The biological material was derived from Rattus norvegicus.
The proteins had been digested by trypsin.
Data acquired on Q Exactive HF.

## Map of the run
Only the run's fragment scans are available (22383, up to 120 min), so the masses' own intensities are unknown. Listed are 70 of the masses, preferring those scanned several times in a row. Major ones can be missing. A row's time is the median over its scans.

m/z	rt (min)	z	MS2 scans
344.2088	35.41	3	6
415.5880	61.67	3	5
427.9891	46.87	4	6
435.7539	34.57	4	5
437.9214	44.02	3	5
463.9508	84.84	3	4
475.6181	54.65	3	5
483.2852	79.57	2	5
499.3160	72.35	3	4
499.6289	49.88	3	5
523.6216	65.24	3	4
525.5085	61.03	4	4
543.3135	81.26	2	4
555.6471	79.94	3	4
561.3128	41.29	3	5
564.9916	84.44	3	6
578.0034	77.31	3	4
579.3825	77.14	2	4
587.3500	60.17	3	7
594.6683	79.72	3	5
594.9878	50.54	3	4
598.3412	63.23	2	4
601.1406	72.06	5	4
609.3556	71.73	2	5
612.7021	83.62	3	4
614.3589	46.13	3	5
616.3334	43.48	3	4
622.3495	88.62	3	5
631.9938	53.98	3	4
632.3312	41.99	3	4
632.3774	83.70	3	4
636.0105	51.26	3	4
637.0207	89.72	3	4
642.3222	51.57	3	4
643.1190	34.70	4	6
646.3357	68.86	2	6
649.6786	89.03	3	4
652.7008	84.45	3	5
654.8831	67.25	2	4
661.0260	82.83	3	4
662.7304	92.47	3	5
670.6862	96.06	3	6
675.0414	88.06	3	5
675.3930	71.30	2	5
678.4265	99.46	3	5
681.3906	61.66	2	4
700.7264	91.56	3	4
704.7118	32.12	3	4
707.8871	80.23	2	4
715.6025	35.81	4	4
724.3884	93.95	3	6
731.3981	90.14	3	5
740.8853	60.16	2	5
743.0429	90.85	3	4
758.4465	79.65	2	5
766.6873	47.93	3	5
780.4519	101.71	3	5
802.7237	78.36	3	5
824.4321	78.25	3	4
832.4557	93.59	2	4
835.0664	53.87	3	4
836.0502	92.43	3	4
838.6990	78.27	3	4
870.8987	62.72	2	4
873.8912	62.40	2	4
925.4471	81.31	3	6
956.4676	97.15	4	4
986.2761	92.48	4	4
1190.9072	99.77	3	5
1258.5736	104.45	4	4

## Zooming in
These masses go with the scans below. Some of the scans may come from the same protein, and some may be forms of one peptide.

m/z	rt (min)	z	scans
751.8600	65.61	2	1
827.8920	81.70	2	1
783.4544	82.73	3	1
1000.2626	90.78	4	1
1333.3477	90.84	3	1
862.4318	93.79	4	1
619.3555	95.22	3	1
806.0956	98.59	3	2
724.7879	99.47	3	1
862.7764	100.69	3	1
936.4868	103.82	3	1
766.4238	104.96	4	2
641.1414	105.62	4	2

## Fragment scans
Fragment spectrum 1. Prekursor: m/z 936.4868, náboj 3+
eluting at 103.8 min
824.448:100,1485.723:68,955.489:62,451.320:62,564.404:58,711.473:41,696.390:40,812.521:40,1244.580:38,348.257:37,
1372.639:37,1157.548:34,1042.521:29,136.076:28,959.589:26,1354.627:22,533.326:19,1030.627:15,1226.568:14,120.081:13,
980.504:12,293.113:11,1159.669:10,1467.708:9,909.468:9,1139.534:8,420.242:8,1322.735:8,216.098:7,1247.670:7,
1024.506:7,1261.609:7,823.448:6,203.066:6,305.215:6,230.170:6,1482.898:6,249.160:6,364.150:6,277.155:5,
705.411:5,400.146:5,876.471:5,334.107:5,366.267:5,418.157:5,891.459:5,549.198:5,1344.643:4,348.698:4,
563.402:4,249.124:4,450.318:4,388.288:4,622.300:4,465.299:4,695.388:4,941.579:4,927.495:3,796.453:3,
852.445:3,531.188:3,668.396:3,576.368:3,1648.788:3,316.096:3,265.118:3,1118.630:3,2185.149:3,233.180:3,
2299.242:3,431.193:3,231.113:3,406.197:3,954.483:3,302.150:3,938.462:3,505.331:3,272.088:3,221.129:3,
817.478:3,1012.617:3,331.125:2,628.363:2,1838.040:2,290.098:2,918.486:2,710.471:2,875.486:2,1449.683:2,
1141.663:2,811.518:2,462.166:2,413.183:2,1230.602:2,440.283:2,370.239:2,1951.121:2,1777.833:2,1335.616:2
Proposed peptide: (+304.21)-DLYQMSDSQLYEAFTFLK(+304.21) [near certain, 99%]
Fragment annotation:
* 120.081 = Imm-F
* 136.076 = Imm-Y
* 203.066 = SD internal
* 216.098 = SQ internal
* 221.129 = FT-CO internal
* 231.113 = FT-H2O internal
* 249.124 = FT internal
* 249.160 = LY-CO internal
* 265.118 = YE-CO internal
* 272.088 = SDS-H2O internal
* 277.155 = LY internal
* 290.098 = SDS internal
* 293.113 = YE internal
* 305.215 = cleaved tag
* 316.096 = MSD-H2O internal
* 331.125 = DSQ internal
* 334.107 = MSD internal
* 364.150 = YEA internal
* 406.197 = LYE internal
* 418.157 = SDSQ internal
* 420.242 = b(1)
* 451.320 = y(1)
* 462.166 = QMSD internal
* 505.331 = a(2)
* 533.326 = b(2)
* 564.404 = y(2)
* 668.396 = a(3)
* 696.390 = b(3)
* 711.473 = y(3)
* 796.453 = a(4)
* 812.521 = y(4)
* 824.448 = b(4)
* 927.495 = a(5)
* 938.462 = b(5)-NH3
* 941.579 = y(5)-H2O
* 955.489 = b(5)
* 959.589 = y(5)
* 1012.617 = y(6)-H2O
* 1024.506 = b(6)-H2O
* 1030.627 = y(6)
* 1042.521 = b(6)
* 1139.534 = b(7)-H2O
* 1141.663 = y(7)-H2O
* 1157.548 = b(7)
* 1159.669 = y(7)
* 1226.568 = b(8)-H2O
* 1244.580 = b(8)
* 1322.735 = y(8)
* 1344.643 = a(9)
* 1354.627 = b(9)-H2O
* 1372.639 = b(9)
* 1467.708 = b(10)-H2O
* 1485.723 = b(10)
* 1648.788 = b(11)
* 1777.833 = b(12)

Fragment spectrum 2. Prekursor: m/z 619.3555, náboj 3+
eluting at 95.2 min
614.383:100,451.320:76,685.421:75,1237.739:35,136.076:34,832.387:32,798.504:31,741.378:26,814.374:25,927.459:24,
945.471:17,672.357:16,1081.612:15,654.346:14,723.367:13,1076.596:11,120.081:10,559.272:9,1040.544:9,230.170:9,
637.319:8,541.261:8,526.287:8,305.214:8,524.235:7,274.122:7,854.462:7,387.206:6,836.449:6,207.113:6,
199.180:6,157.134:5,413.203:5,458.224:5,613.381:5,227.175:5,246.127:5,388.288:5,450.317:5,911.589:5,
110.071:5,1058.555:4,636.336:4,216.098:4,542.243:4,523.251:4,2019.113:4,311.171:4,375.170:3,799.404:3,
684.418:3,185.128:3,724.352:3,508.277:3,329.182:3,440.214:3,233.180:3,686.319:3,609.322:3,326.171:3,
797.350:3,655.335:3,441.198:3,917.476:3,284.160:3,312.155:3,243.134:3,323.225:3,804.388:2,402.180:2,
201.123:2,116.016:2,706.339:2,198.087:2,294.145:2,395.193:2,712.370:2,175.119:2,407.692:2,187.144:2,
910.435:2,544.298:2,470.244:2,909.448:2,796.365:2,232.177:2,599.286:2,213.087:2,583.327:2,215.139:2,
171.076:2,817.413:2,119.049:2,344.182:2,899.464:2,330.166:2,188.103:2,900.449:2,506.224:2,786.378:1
Proposed peptide: QSLETIC(+57.02)LLLAYK(+304.21) [near certain, 99%]
Fragment annotation:
* 136.076 = Imm-Y
* 157.134 = LA-CO internal
* 185.128 = LA internal
* 187.144 = TI-CO internal
* 188.103 = a(2)
* 198.087 = b(2)-H2O
* 199.180 = LL-CO internal
* 201.123 = SL internal
* 215.139 = TI internal
* 216.098 = b(2)
* 227.175 = LL internal
* 243.134 = LE internal
* 246.127 = IC(+57.02)-CO internal
* 274.122 = IC(+57.02) internal
* 305.214 = cleaved tag
* 311.171 = b(3)-H2O
* 312.155 = b(3)-NH3
* 326.171 = LET-H2O internal
* 329.182 = b(3)
* 330.166 = SLE internal
* 344.182 = LET internal
* 375.170 = TIC(+57.02) internal
* 387.206 = IC(+57.02)L internal
* 440.214 = b(4)-H2O
* 441.198 = b(4)-NH3
* 451.320 = y(1)
* 458.224 = b(4)
* 541.261 = b(5)-H2O
* 542.243 = b(5)-NH3
* 559.272 = b(5)
* 614.383 = y(2)
* 654.346 = b(6)-H2O
* 655.335 = b(6)-NH3
* 672.357 = b(6)
* 685.421 = y(3)
* 798.504 = y(4)
* 804.388 = a(7)
* 814.374 = b(7)-H2O
* 832.387 = b(7)
* 911.589 = y(5)
* 917.476 = a(8)
* 927.459 = b(8)-H2O
* 945.471 = b(8)
* 1040.544 = b(9)-H2O
* 1058.555 = b(9)

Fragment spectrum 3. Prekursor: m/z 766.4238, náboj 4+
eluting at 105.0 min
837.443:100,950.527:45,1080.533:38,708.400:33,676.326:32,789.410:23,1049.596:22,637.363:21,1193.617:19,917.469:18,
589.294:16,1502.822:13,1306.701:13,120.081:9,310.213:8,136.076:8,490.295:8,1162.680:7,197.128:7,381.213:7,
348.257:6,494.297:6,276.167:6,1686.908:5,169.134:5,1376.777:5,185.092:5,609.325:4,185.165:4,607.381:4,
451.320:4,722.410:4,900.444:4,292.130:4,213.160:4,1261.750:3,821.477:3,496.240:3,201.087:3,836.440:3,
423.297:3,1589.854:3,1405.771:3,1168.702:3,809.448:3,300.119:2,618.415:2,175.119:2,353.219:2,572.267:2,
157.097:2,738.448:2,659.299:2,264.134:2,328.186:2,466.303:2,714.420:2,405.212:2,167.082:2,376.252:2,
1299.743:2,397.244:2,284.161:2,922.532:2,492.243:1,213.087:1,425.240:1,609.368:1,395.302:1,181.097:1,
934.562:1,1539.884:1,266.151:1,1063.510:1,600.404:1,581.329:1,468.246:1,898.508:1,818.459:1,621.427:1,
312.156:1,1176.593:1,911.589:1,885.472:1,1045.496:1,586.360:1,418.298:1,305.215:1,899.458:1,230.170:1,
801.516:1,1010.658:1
Proposed peptide: (+304.21)-ANFAELVLVDPSPVLIYQISPSETR [near certain, 99%]
Fragment annotation:
* 120.081 = Imm-F
* 136.076 = Imm-Y
* 157.097 = PS-CO internal
* 167.082 = PS-H2O internal
* 169.134 = PV-CO internal
* 175.119 = y(1)
* 185.092 = PS internal
* 185.165 = LV-CO internal
* 197.128 = PV internal
* 201.087 = AE internal
* 213.087 = DP internal
* 213.160 = LV internal
* 264.134 = YQ-CO internal
* 266.151 = SPV-H2O internal
* 276.167 = y(2)
* 284.161 = SPV internal
* 292.130 = YQ internal
* 300.119 = DPS internal
* 305.215 = cleaved tag
* 310.213 = PVL internal
* 312.156 = VDP internal
* 328.186 = LVD internal
* 348.257 = a(1)
* 376.252 = b(1)
* 381.213 = PSPV internal
* 397.244 = SPVL internal
* 405.212 = y(3)
* 423.297 = PVLI internal
* 425.240 = LVDP internal
* 490.295 = b(2)
* 492.243 = y(4)
* 494.297 = PSPVL internal
* 572.267 = y(5)-NH3
* 586.360 = PVLIY internal
* 589.294 = y(5)
* 607.381 = PSPVLI internal
* 609.368 = a(3)
* 637.363 = b(3)
* 659.299 = y(6)-NH3
* 676.326 = y(6)
* 708.400 = b(4)
* 714.420 = PVLIYQ internal
* 789.410 = y(7)
* 809.448 = a(5)
* 837.443 = b(5)
* 899.458 = y(8)-H2O
* 900.444 = y(8)-NH3
* 917.469 = y(8)
* 922.532 = a(6)
* 950.527 = b(6)
* 1049.596 = b(7)
* 1063.510 = y(9)-NH3
* 1080.533 = y(9)
* 1162.680 = b(8)
* 1176.593 = y(10)-NH3
* 1193.617 = y(10)
* 1261.750 = b(9)
* 1306.701 = y(11)
* 1376.777 = b(10)
* 1405.771 = y(12)
* 1502.822 = y(13)
* 1589.854 = y(14)
* 1686.908 = y(15)

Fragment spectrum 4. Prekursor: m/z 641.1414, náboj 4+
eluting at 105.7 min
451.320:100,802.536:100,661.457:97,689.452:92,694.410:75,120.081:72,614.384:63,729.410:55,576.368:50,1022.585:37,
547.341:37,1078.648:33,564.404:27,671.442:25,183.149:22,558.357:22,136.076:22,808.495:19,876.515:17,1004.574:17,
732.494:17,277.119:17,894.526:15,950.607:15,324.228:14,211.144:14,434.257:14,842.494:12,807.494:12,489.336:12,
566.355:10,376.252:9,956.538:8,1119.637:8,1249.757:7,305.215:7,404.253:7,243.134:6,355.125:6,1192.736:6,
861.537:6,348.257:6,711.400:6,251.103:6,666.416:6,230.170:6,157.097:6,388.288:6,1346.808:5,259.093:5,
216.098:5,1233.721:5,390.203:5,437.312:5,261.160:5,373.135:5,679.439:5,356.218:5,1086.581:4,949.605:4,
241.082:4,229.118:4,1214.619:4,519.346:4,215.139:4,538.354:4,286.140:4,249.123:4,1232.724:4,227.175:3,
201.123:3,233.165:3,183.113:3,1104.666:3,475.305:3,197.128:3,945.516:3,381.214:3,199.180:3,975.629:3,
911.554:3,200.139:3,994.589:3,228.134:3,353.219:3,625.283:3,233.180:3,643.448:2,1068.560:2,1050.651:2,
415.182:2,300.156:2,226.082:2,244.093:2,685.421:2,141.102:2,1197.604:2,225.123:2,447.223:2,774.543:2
Proposed peptide: (+304.21)-EIFLSQPILLELEAPLK(+304.21) [near certain, 99%]
Fragment annotation:
* 120.081 = Imm-F
* 305.215 = cleaved tag
* 324.228 = PIL internal
* 356.218 = LLE internal
* 434.257 = b(1)
* 437.312 = PILL internal
* 451.320 = y(1)
* 519.346 = a(2)
* 547.341 = b(2)
* 564.404 = y(2)
* 566.355 = PILLE internal
* 643.448 = y(3)-H2O
* 661.457 = y(3)
* 666.416 = a(3)
* 679.439 = PILLEL internal
* 694.410 = b(3)
* 732.494 = y(4)
* 807.494 = b(4)
* 861.537 = y(5)
* 876.515 = b(5)-H2O
* 894.526 = b(5)
* 994.589 = a(6)
* 1004.574 = b(6)-H2O
* 1022.585 = b(6)
* 1119.637 = b(7)
* 1232.724 = b(8)
* 1233.721 = b(8) isotope
Likely also present: (+304.21)-ALSILFEIGVEENLDYK(+304.21)/4 at m/z 641.11, with b(2) 489.336, b(3) 576.368, y(2) 614.384, b(4) 689.452, y(3) 729.410, b(5) 802.536, y(4) 842.494, b(6) 949.605, y(5) 956.538, b(7) 1078.648, y(7) 1214.619

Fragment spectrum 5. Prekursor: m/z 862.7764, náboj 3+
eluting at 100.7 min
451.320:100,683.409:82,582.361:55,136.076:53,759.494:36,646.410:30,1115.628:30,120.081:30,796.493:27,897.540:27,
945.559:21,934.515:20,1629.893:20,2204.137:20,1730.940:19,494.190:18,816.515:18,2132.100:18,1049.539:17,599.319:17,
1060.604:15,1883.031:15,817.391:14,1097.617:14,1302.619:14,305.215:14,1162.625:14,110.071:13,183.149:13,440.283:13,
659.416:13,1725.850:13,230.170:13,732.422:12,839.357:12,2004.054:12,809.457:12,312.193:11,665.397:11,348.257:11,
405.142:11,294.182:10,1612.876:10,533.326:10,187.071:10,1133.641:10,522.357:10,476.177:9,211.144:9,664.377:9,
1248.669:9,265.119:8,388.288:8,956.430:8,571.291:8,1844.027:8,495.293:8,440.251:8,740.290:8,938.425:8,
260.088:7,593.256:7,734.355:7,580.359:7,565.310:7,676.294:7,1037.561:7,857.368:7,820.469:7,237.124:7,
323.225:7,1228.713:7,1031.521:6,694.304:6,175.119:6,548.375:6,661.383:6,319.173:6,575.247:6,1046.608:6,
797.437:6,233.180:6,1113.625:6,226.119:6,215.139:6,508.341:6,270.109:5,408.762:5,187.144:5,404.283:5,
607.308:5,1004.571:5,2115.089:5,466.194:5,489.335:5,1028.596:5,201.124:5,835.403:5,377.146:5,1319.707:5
Proposed peptide: DGSYAVTYVPLTAGMYTLTMK(+304.21) [near certain, 99%]
Fragment annotation:
* 136.076 = Imm-Y
* 260.088 = b(3)
* 294.182 = PLT-H2O internal
* 305.215 = cleaved tag
* 312.193 = PLT internal
* 405.142 = b(4)-H2O
* 440.251 = PLTAG internal
* 451.320 = y(1)
* 466.194 = a(5)
* 476.177 = b(5)-H2O
* 494.190 = b(5)
* 571.291 = PLTAGM internal
* 575.247 = b(6)-H2O
* 582.361 = y(2)
* 593.256 = b(6)
* 665.397 = y(3)-H2O
* 676.294 = b(7)-H2O
* 683.409 = y(3)
* 694.304 = b(7)
* 796.493 = y(4)
* 839.357 = b(8)-H2O
* 857.368 = b(8)
* 897.540 = y(5)
* 938.425 = b(9)-H2O
* 956.430 = b(9)
* 1060.604 = y(6)
* 1248.669 = y(8)
* 1319.707 = y(9)
* 1612.876 = y(12)-H2O

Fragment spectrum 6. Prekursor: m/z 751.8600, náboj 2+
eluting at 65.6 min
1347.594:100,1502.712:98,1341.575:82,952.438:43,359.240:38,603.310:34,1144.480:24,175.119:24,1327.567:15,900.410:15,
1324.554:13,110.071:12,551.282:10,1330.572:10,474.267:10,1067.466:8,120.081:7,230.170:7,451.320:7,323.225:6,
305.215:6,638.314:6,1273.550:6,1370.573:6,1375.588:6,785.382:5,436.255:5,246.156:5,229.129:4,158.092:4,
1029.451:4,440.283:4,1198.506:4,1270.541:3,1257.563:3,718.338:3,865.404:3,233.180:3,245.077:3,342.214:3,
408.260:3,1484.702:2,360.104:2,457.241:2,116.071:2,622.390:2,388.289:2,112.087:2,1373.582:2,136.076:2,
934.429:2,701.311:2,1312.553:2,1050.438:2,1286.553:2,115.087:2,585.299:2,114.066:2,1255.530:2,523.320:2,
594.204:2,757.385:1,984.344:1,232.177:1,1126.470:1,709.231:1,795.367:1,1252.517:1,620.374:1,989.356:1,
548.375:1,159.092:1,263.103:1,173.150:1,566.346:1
Proposed peptide: (+304.21)-MDSFDEDLAR [near certain, 99%]
Fragment annotation:
* 112.087 = Imm-R-NH3
* 120.081 = Imm-F
* 158.092 = y(1)-NH3
* 175.119 = y(1)
* 229.129 = y(2)-NH3
* 246.156 = y(2)
* 305.215 = cleaved tag
* 342.214 = y(3)-NH3
* 359.240 = y(3)
* 360.104 = DED internal
* 408.260 = a(1)
* 436.255 = b(1)
* 457.241 = y(4)-NH3
* 474.267 = y(4)
* 551.282 = b(2)
* 585.299 = y(5)-H2O
* 603.310 = y(5)
* 638.314 = b(3)
* 701.311 = y(6)-NH3
* 718.338 = y(6)
* 757.385 = a(4)
* 785.382 = b(4)
* 865.404 = y(7)
* 900.410 = b(5)
* 934.429 = y(8)-H2O
* 952.438 = y(8)
* 1029.451 = b(6)
* 1050.438 = y(9)-NH3
* 1067.466 = y(9)
* 1126.470 = b(7)-H2O
* 1144.480 = b(7)
* 1257.563 = b(8)
* 1502.712 = parent

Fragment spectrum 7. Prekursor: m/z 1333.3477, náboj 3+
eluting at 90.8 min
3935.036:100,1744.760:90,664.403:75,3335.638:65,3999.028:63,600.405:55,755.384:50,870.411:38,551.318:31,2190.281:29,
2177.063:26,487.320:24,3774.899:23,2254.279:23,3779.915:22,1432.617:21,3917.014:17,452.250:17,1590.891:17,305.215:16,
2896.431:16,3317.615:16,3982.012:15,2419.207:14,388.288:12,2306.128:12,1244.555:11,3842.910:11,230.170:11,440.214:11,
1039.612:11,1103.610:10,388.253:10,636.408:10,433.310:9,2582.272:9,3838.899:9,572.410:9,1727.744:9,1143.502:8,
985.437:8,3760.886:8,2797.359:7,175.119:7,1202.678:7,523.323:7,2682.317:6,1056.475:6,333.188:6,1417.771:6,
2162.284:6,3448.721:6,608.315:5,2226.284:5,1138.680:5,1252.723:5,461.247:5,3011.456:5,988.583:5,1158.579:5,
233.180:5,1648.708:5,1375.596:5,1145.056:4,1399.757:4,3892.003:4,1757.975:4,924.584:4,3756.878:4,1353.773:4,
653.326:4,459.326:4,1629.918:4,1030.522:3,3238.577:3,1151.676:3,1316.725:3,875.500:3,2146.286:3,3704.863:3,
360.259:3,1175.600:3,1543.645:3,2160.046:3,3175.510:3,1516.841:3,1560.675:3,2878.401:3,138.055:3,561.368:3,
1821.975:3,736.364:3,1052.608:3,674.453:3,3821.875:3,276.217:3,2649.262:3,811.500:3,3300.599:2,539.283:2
Proposed peptide: (+304.21)-M(+15.99)VIPGGIDVNTYLQK(+304.21)PSQGMTSADDFFQGTR [near certain, 99%]
Fragment annotation:
* 175.119 = y(1)
* 305.215 = cleaved tag
* 333.188 = y(3)
* 440.214 = PGGID internal
* 452.250 = b(1)
* 461.247 = y(4)
* 487.320 = b(2)-CH4SO
* 523.323 = a(2)
* 539.283 = PGGIDV internal
* 551.318 = b(2)
* 561.368 = QK(+304.21) internal
* 600.405 = b(3)-CH4SO
* 608.315 = y(5)
* 636.408 = a(3)
* 664.403 = b(3)
* 674.453 = LQK(+304.21) internal
* 755.384 = y(6)
* 811.500 = b(6)-CH4SO
* 870.411 = y(7)
* 875.500 = b(6)
* 924.584 = b(7)-CH4SO
* 985.437 = y(8)
* 988.583 = b(7)
* 1039.612 = b(8)-CH4SO
* 1056.475 = y(9)
* 1103.610 = b(8)
* 1138.680 = b(9)-CH4SO
* 1143.502 = y(10)
* 1202.678 = b(9)
* 1244.555 = y(11)
* 1252.723 = b(10)-CH4SO
* 1316.725 = b(10)
* 1353.773 = b(11)-CH4SO
* 1375.596 = y(12)
* 1399.757 = b(11)-H2O
* 1417.771 = b(11)
* 1432.617 = y(13)
* 1516.841 = b(12)-CH4SO
* 1543.645 = y(14)-NH3
* 1560.675 = y(14)
* 1629.918 = b(13)-CH4SO
* 1727.744 = y(16)-NH3
* 1744.760 = y(16)
* 1757.975 = b(14)-CH4SO
* 1821.975 = b(14)
* 2160.046 = y(17)-NH3
* 2177.063 = y(17)
* 2190.281 = b(15)-CH4SO
* 2226.284 = a(15)
* 2254.279 = b(15)
* 2682.317 = y(21)
* 2878.401 = y(23)-NH3
* 3317.615 = y(28)-NH3
* 3704.863 = b(29)-H2O

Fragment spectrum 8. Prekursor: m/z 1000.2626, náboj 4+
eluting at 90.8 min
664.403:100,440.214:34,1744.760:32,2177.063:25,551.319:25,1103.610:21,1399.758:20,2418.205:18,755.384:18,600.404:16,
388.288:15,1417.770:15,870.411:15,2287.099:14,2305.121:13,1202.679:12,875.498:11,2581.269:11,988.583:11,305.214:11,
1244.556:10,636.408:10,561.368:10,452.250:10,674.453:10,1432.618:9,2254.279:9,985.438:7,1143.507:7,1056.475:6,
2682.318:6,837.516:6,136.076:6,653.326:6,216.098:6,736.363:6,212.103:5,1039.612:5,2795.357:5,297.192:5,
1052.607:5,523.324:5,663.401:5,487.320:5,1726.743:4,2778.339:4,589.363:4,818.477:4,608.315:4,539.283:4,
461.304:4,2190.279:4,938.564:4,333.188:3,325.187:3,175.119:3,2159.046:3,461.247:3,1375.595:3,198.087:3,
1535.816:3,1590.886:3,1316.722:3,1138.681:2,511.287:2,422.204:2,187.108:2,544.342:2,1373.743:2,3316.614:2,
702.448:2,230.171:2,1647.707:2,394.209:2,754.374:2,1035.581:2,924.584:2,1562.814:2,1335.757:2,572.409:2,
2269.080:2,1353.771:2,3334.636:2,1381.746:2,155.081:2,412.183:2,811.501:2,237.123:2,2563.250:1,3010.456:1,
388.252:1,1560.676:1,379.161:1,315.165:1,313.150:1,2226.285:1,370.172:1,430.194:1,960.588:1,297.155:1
Same neutral mass as scan 7, at another charge and at about the same time. The peaks in common include that scan's y(10), y(11), y(12), y(13), y(14), y(16), y(17) and y(21).
Proposed peptide: (+304.21)-M(+15.99)VIPGGIDVNTYLQK(+304.21)PSQGMTSADDFFQGTR [near certain, 99%]
Fragment annotation:
* 136.076 = Imm-Y
* 155.081 = PG internal
* 175.119 = y(1)
* 198.087 = NT-H2O internal
* 212.103 = PGG internal
* 216.098 = NT internal
* 297.155 = VNT-H2O internal
* 305.214 = cleaved tag
* 313.150 = PSQ internal
* 315.165 = VNT internal
* 325.187 = IPGG internal
* 333.188 = y(3)
* 370.172 = PSQG internal
* 379.161 = NTY internal
* 430.194 = DVNT internal
* 440.214 = PGGID internal
* 452.250 = b(1)
* 461.247 = y(4)
* 487.320 = b(2)-CH4SO
* 523.324 = a(2)
* 539.283 = PGGIDV internal
* 551.319 = b(2)
* 561.368 = QK(+304.21) internal
* 600.404 = b(3)-CH4SO
* 608.315 = y(5)
* 636.408 = a(3)
* 664.403 = b(3)
* 674.453 = LQK(+304.21) internal
* 755.384 = y(6)
* 811.501 = b(6)-CH4SO
* 818.477 = b(5)
* 837.516 = YLQK(+304.21) internal
* 870.411 = y(7)
* 875.498 = b(6)
* 924.584 = b(7)-CH4SO
* 960.588 = a(7)
* 985.438 = y(8)
* 988.583 = b(7)
* 1039.612 = b(8)-CH4SO
* 1056.475 = y(9)
* 1103.610 = b(8)
* 1138.681 = b(9)-CH4SO
* 1143.507 = y(10)
* 1202.679 = b(9)
* 1244.556 = y(11)
* 1316.722 = b(10)
* 1353.771 = b(11)-CH4SO
* 1375.595 = y(12)
* 1399.758 = b(11)-H2O
* 1417.770 = b(11)
* 1432.618 = y(13)
* 1560.676 = y(14)
* 1562.814 = b(12)-H2O
* 1647.707 = y(15)
* 1726.743 = y(16)-H2O
* 1744.760 = y(16)
* 2159.046 = y(17)-H2O
* 2177.063 = y(17)
* 2190.279 = b(15)-CH4SO
* 2226.285 = a(15)
* 2254.279 = b(15)
* 2287.099 = y(18)-H2O
* 2305.121 = y(18)
* 2418.205 = y(19)
* 2563.250 = y(20)-H2O
* 2581.269 = y(20)
* 2682.318 = y(21)
* 2778.339 = y(22)-H2O
* 3010.456 = y(24)
* 3316.614 = y(28)-H2O
* 3334.636 = y(28)

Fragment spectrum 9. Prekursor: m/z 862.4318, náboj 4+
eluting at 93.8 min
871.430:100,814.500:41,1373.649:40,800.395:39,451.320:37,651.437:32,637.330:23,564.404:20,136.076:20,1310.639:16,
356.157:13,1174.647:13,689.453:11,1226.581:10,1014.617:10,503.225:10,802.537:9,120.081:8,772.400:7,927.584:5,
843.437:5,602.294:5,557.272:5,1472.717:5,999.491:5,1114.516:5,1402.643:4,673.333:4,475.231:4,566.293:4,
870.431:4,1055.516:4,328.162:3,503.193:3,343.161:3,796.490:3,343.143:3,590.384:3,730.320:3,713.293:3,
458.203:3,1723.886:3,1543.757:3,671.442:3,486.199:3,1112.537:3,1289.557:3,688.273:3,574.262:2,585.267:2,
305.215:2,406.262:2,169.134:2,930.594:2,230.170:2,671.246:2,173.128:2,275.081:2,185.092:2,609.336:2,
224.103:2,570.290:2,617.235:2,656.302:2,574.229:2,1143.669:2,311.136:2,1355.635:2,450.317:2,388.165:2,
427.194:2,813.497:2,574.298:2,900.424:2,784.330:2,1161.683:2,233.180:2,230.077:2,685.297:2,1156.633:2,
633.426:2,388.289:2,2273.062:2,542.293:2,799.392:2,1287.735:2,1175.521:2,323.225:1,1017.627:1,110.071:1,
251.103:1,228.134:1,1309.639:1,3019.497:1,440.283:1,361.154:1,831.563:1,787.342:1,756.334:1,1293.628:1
Proposed peptide: (+304.21)-TC(+57.02)AYAPSGNFVAC(+57.02)GGLDNIC(+57.02)SIYSLK(+304.21) [near certain, 99%]
Fragment annotation:
* 120.081 = Imm-F
* 136.076 = Imm-Y
* 185.092 = PS internal
* 228.134 = NI internal
* 230.077 = DN internal
* 251.103 = YS internal
* 275.081 = C(+57.02)GG internal
* 305.215 = cleaved tag
* 343.143 = IC(+57.02)S-H2O internal
* 343.161 = LDN internal
* 356.157 = PSGN internal
* 361.154 = IC(+57.02)S internal
* 388.165 = NIC(+57.02) internal
* 406.262 = b(1)
* 451.320 = y(1)
* 503.193 = DNIC(+57.02) internal
* 503.225 = PSGNF internal
* 564.404 = y(2)
* 566.293 = b(2)
* 602.294 = PSGNFV internal
* 609.336 = a(3)
* 633.426 = y(3)-H2O
* 637.330 = b(3)
* 651.437 = y(3)
* 772.400 = a(4)
* 796.490 = y(4)-H2O
* 800.395 = b(4)
* 814.500 = y(4)
* 843.437 = a(5)
* 871.430 = b(5)
* 927.584 = y(5)
* 1014.617 = y(6)
* 1055.516 = b(7)
* 1112.537 = b(8)
* 1156.633 = y(7)-H2O
* 1174.647 = y(7)
* 1226.581 = b(9)
* 1287.735 = y(8)
* 1355.635 = b(10)-H2O
* 1373.649 = b(10)
* 1472.717 = b(11)
* 1543.757 = b(12)
* 2273.062 = b(19)

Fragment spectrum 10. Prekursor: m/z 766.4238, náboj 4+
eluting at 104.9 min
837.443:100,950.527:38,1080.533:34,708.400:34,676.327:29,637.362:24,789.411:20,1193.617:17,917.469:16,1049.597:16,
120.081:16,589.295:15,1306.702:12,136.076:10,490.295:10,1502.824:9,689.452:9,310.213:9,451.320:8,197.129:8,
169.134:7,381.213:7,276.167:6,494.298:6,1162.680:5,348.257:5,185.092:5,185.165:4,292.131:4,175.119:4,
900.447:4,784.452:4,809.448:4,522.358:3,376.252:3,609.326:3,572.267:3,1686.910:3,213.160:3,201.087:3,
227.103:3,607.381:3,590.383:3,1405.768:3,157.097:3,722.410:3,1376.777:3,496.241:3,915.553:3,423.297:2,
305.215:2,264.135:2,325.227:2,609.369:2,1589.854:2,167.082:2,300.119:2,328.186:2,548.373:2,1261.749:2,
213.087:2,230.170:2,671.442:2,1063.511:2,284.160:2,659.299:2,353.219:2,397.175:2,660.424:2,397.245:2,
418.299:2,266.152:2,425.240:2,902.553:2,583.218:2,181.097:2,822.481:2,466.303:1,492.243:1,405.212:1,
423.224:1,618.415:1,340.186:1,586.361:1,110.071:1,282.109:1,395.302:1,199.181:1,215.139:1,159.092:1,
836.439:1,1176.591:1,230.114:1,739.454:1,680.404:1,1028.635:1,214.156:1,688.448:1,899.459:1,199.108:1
The same precursor as scan 3 and at about the same time. Shared peaks include that scan's y(8), y(9), y(10), y(11), y(12), y(13), y(14) and y(15).
Proposed peptide: (+304.21)-ANFAELVLVDPSPVLIYQISPSETR [near certain, 99%]
Fragment annotation:
* 120.081 = Imm-F
* 136.076 = Imm-Y
* 157.097 = PS-CO internal
* 167.082 = PS-H2O internal
* 169.134 = PV-CO internal
* 175.119 = y(1)
* 185.092 = PS internal
* 185.165 = LV-CO internal
* 197.129 = PV internal
* 201.087 = AE internal
* 213.087 = DP internal
* 213.160 = LV internal
* 264.135 = YQ-CO internal
* 266.152 = SPV-H2O internal
* 276.167 = y(2)
* 282.109 = DPS-H2O internal
* 284.160 = SPV internal
* 292.131 = YQ internal
* 300.119 = DPS internal
* 305.215 = cleaved tag
* 310.213 = PVL internal
* 328.186 = LVD internal
* 348.257 = a(1)
* 376.252 = b(1)
* 381.213 = PSPV internal
* 397.175 = DPSP internal
* 397.245 = SPVL internal
* 405.212 = y(3)
* 423.297 = PVLI internal
* 425.240 = LVDP internal
* 490.295 = b(2)
* 492.243 = y(4)
* 494.298 = PSPVL internal
* 572.267 = y(5)-NH3
* 586.361 = PVLIY internal
* 589.295 = y(5)
* 607.381 = PSPVLI internal
* 609.369 = a(3)
* 637.362 = b(3)
* 659.299 = y(6)-NH3
* 676.327 = y(6)
* 680.404 = a(4)
* 708.400 = b(4)
* 789.411 = y(7)
* 809.448 = a(5)
* 837.443 = b(5)
* 899.459 = y(8)-H2O
* 900.447 = y(8)-NH3
* 917.469 = y(8)
* 950.527 = b(6)
* 1049.597 = b(7)
* 1063.511 = y(9)-NH3
* 1080.533 = y(9)
* 1162.680 = b(8)
* 1176.591 = y(10)-NH3
* 1193.617 = y(10)
* 1261.749 = b(9)
* 1306.702 = y(11)
* 1376.777 = b(10)
* 1405.768 = y(12)
* 1502.824 = y(13)
* 1589.854 = y(14)
* 1686.910 = y(15)

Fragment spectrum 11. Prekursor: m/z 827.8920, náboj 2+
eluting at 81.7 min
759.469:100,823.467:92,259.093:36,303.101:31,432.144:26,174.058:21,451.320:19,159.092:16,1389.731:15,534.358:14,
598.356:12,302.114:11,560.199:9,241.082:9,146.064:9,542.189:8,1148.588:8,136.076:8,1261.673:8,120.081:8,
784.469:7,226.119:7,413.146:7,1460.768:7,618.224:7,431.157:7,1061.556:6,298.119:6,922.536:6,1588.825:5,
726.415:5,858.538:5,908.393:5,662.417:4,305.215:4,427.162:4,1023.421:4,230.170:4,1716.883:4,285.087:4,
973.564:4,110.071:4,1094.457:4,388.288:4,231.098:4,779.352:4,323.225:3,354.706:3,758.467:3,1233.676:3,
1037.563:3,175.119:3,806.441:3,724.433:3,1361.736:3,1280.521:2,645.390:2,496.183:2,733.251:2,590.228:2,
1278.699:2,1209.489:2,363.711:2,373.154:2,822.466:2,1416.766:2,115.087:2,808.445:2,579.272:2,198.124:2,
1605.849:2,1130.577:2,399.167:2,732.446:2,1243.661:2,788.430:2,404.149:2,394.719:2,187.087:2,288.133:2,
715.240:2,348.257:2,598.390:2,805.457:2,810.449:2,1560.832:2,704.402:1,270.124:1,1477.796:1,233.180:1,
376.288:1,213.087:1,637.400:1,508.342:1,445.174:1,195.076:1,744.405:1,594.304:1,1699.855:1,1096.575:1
Proposed peptide: (+42.01)-MEEWDVPQM(+15.99)K(+304.21) [near certain, 99%]
Fragment annotation:
* 146.064 = a(1)
* 159.092 = Imm-W
* 174.058 = b(1)
* 285.087 = b(2)-H2O
* 303.101 = b(2)
* 305.215 = cleaved tag
* 373.154 = PQM(+15.99) internal
* 404.149 = a(3)
* 413.146 = EWD-H2O internal
* 427.162 = EEW-H2O internal
* 431.157 = EWD internal
* 432.144 = b(3)
* 445.174 = EEW internal
* 451.320 = y(1)
* 534.358 = y(2)-CH4SO
* 560.199 = EEWD internal
* 590.228 = a(4)
* 598.356 = y(2)
* 618.224 = b(4)
* 662.417 = y(3)-CH4SO
* 715.240 = b(5)-H2O
* 726.415 = y(3)
* 733.251 = b(5)
* 759.469 = y(4)-CH4SO
* 805.457 = y(4)-H2O
* 806.441 = y(4)-NH3
* 823.467 = y(4)
* 858.538 = y(5)-CH4SO
* 922.536 = y(5)
* 973.564 = y(6)-CH4SO
* 1037.563 = y(6)

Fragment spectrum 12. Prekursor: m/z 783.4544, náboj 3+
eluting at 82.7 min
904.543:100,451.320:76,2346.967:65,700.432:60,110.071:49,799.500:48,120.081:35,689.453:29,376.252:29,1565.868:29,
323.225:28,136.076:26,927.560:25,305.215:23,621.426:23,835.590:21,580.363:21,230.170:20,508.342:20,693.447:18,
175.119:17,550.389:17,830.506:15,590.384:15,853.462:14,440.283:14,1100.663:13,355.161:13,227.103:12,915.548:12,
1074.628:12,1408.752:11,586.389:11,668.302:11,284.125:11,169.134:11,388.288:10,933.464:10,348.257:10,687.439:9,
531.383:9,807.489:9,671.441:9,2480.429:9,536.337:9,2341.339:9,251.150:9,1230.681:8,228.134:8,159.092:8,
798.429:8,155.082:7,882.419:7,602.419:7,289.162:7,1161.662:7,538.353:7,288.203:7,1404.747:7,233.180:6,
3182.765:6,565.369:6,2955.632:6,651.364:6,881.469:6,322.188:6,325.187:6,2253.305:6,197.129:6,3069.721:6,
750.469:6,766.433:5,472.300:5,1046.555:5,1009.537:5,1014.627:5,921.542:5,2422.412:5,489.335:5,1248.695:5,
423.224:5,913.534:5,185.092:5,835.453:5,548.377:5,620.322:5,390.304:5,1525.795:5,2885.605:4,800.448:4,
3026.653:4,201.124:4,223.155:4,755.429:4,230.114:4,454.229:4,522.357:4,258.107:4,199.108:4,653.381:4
Proposed peptide: (+304.21)-APLNVQFSSPVPGEAVK(+304.21) [near certain, 99%]
Fragment annotation:
* 120.081 = Imm-F
* 258.107 = GEA internal
* 284.125 = PGE internal
* 305.215 = cleaved tag
* 325.187 = PLN internal
* 348.257 = a(1)
* 355.161 = PGEA internal
* 376.252 = b(1)
* 451.320 = y(1)
* 454.229 = PGEAV internal
* 550.389 = y(2)
* 586.389 = b(3)
* 621.426 = y(3)
* 700.432 = b(4)
* 750.469 = y(4)
* 766.433 = y(12)-H2O++
* 799.500 = b(5)
* 807.489 = y(5)
* 904.543 = y(6)
* 927.560 = b(6)
* 1074.628 = b(7)
* 1100.663 = y(8)
* 1161.662 = b(8)
* 1230.681 = b(9)-H2O
* 1248.695 = b(9)

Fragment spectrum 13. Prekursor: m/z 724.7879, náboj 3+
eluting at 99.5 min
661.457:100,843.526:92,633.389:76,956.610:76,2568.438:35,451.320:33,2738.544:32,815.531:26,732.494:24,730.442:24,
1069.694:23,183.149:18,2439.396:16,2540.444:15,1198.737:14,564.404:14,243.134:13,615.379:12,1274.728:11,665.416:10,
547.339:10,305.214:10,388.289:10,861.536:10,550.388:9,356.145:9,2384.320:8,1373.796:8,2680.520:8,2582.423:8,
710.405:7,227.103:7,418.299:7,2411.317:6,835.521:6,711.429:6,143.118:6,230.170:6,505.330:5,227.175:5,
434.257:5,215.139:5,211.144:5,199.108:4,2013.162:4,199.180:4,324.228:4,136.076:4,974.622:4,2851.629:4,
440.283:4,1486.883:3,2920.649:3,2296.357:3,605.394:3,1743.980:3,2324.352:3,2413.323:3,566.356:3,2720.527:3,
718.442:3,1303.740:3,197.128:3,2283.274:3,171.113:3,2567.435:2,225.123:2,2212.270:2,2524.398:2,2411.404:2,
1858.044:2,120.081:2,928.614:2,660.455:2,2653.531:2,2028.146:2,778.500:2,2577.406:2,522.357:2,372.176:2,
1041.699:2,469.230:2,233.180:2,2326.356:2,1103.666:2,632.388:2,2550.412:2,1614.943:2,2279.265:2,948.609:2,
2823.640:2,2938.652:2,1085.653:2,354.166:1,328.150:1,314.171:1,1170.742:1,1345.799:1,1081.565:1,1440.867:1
Compared with scan 4, this peptide measures about 389.19 Da lighter. Recurring here: that scan's y(1), y(2), y(3), y(4) and y(5). Shifted by that mass: that scan's b(4) to 418.299 (b(1) here), b(5) to 505.330 (b(2) here), b(6) to 633.389 (b(3) here), b(7) to 730.442 (b(4) here), b(8) to 843.526 (b(5) here).
Proposed peptide: (+304.21)-LSQPILLELEAPLK(+304.21) [near certain, 99%]
Fragment annotation:
* 183.149 = PI-CO internal
* 199.180 = IL-CO internal
* 211.144 = PI internal
* 215.139 = LE-CO internal
* 225.123 = LE-H2O internal
* 227.175 = IL internal
* 243.134 = LE internal
* 305.214 = cleaved tag
* 314.171 = LEA internal
* 324.228 = PIL internal
* 354.166 = ELE-H2O internal
* 372.176 = ELE internal
* 418.299 = b(1)
* 451.320 = y(1)
* 505.330 = b(2)
* 564.404 = y(2)
* 566.356 = PILLE internal
* 605.394 = a(3)
* 615.379 = b(3)-H2O
* 633.389 = b(3)
* 661.457 = y(3)
* 665.416 = y(9)++
* 730.442 = b(4)
* 732.494 = y(4)
* 815.531 = a(5)
* 843.526 = b(5)
* 861.536 = y(5)
* 928.614 = a(6)
* 956.610 = b(6)
* 974.622 = y(6)
* 1041.699 = a(7)
* 1069.694 = b(7)
* 1085.653 = y(7)-H2O
* 1103.666 = y(7)
* 1170.742 = a(8)
* 1198.737 = b(8)
* 1440.867 = b(10)

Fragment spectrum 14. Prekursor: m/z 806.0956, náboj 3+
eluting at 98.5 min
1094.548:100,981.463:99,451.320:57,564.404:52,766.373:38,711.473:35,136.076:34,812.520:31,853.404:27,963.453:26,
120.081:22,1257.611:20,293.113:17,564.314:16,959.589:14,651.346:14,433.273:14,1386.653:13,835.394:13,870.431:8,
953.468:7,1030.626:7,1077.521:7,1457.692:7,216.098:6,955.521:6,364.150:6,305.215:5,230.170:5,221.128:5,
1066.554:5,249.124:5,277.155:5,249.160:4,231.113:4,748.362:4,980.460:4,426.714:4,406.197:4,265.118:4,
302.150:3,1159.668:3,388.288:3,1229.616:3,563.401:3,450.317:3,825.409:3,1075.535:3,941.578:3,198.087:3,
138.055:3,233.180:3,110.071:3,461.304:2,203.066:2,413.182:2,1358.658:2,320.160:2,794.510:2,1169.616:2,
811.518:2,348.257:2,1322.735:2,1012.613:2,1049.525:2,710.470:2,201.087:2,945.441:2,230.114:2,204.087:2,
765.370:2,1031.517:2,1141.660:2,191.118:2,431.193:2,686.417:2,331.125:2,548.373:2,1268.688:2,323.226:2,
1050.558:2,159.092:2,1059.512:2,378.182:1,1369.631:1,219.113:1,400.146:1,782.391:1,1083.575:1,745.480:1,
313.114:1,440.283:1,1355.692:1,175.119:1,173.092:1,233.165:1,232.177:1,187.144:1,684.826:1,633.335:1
Relative to scan 1, this peptide measures about 391.17 Da lighter. Shared peaks include that scan's y(1), y(2), y(3), y(4), y(5), y(6), y(7) and y(8). Shifted by that mass: that scan's b(4) to 433.273 (b(1) here), b(5) to 564.314 (b(2) here), b(6) to 651.346 (b(3) here), b(7) to 766.373 (b(4) here), b(8) to 853.404 (b(5) here).
Proposed peptide: (+304.21)-QMSDSQLYEAFTFLK(+304.21) [near certain, 99%]
Fragment annotation:
* 120.081 = Imm-F
* 136.076 = Imm-Y
* 173.092 = EA-CO internal
* 191.118 = AF-CO internal
* 198.087 = SQ-H2O internal
* 201.087 = EA internal
* 203.066 = SD internal
* 216.098 = SQ internal
* 219.113 = AF internal
* 221.128 = FT-CO internal
* 231.113 = FT-H2O internal
* 249.124 = FT internal
* 249.160 = LY-CO internal
* 265.118 = YE-CO internal
* 277.155 = LY internal
* 293.113 = YE internal
* 302.150 = AFT-H2O internal
* 305.215 = cleaved tag
* 313.114 = DSQ-H2O internal
* 320.160 = AFT internal
* 331.125 = DSQ internal
* 364.150 = YEA internal
* 406.197 = LYE internal
* 433.273 = b(1)
* 451.320 = y(1)
* 564.314 = b(2)
* 564.404 = y(2)
* 633.335 = b(3)-H2O
* 651.346 = b(3)
* 711.473 = y(3)
* 748.362 = b(4)-H2O
* 766.373 = b(4)
* 794.510 = y(4)-H2O
* 812.520 = y(4)
* 825.409 = a(5)
* 835.394 = b(5)-H2O
* 853.404 = b(5)
* 941.578 = y(5)-H2O
* 953.468 = a(6)
* 959.589 = y(5)
* 963.453 = b(6)-H2O
* 981.463 = b(6)
* 1012.613 = y(6)-H2O
* 1030.626 = y(6)
* 1066.554 = a(7)
* 1077.521 = b(7)-NH3
* 1094.548 = b(7)
* 1141.660 = y(7)-H2O
* 1159.668 = y(7)
* 1229.616 = a(8)
* 1257.611 = b(8)
* 1322.735 = y(8)
* 1358.658 = a(9)
* 1369.631 = b(9)-NH3
* 1386.653 = b(9)
* 1457.692 = b(10)

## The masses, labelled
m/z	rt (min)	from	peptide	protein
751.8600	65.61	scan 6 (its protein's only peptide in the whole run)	(+304.21)-MDSFDEDLAR	Thrap3 (rests on one peptide)
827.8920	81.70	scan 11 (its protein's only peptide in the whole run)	(+42.01)-MEEWDVPQM(+15.99)K(+304.21)	Gng13 (rests on one peptide)
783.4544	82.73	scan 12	(+304.21)-APLNVQFSSPVPGEAVK(+304.21)	Flnb
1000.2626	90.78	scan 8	(+304.21)-M(+15.99)VIPGGIDVNTYLQK(+304.21)PSQGMTSADDFFQGTR	Crmp1
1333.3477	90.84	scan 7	(+304.21)-M(+15.99)VIPGGIDVNTYLQK(+304.21)PSQGMTSADDFFQGTR	Crmp1
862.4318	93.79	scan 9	(+304.21)-TC(+57.02)AYAPSGNFVAC(+57.02)GGLDNIC(+57.02)SIYSLK(+304.21)	Gnb2
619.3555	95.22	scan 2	QSLETIC(+57.02)LLLAYK(+304.21)	Ppp1ca (or a close relative)
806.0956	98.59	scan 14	(+304.21)-QMSDSQLYEAFTFLK(+304.21)	Crmp1
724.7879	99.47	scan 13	(+304.21)-LSQPILLELEAPLK(+304.21)	Ppp1ca (or a close relative)
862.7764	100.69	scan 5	DGSYAVTYVPLTAGMYTLTMK(+304.21)	Flnb
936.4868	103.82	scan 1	(+304.21)-DLYQMSDSQLYEAFTFLK(+304.21)	Crmp1
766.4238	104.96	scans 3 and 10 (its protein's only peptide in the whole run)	(+304.21)-ANFAELVLVDPSPVLIYQISPSETR	Sqle (rests on one peptide)
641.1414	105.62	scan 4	(+304.21)-EIFLSQPILLELEAPLK(+304.21)	Ppp1ca (or a close relative)

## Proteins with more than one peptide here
- Scans 1, 7, 8 and 14: 3 peptides of Dihydropyrimidinase-related protein 1 (Crmp1, Q62950). These scans cover residues 64-94 and 172-189 of its 572 residues.
- Scans 2, 4 and 13: 3 peptides of Serine/threonine-protein phosphatase PP1-alpha catalytic subunit (Ppp1ca, P62138). These scans cover residues 44-60 and 99-111 of its 330 residues. Each could also come from a close relative.
- Scans 5 and 12: 2 peptides of Filamin B (Flnb, A0A0G2JXT8). These scans cover residues 878-894 and 1187-1207 of its 2602 residues.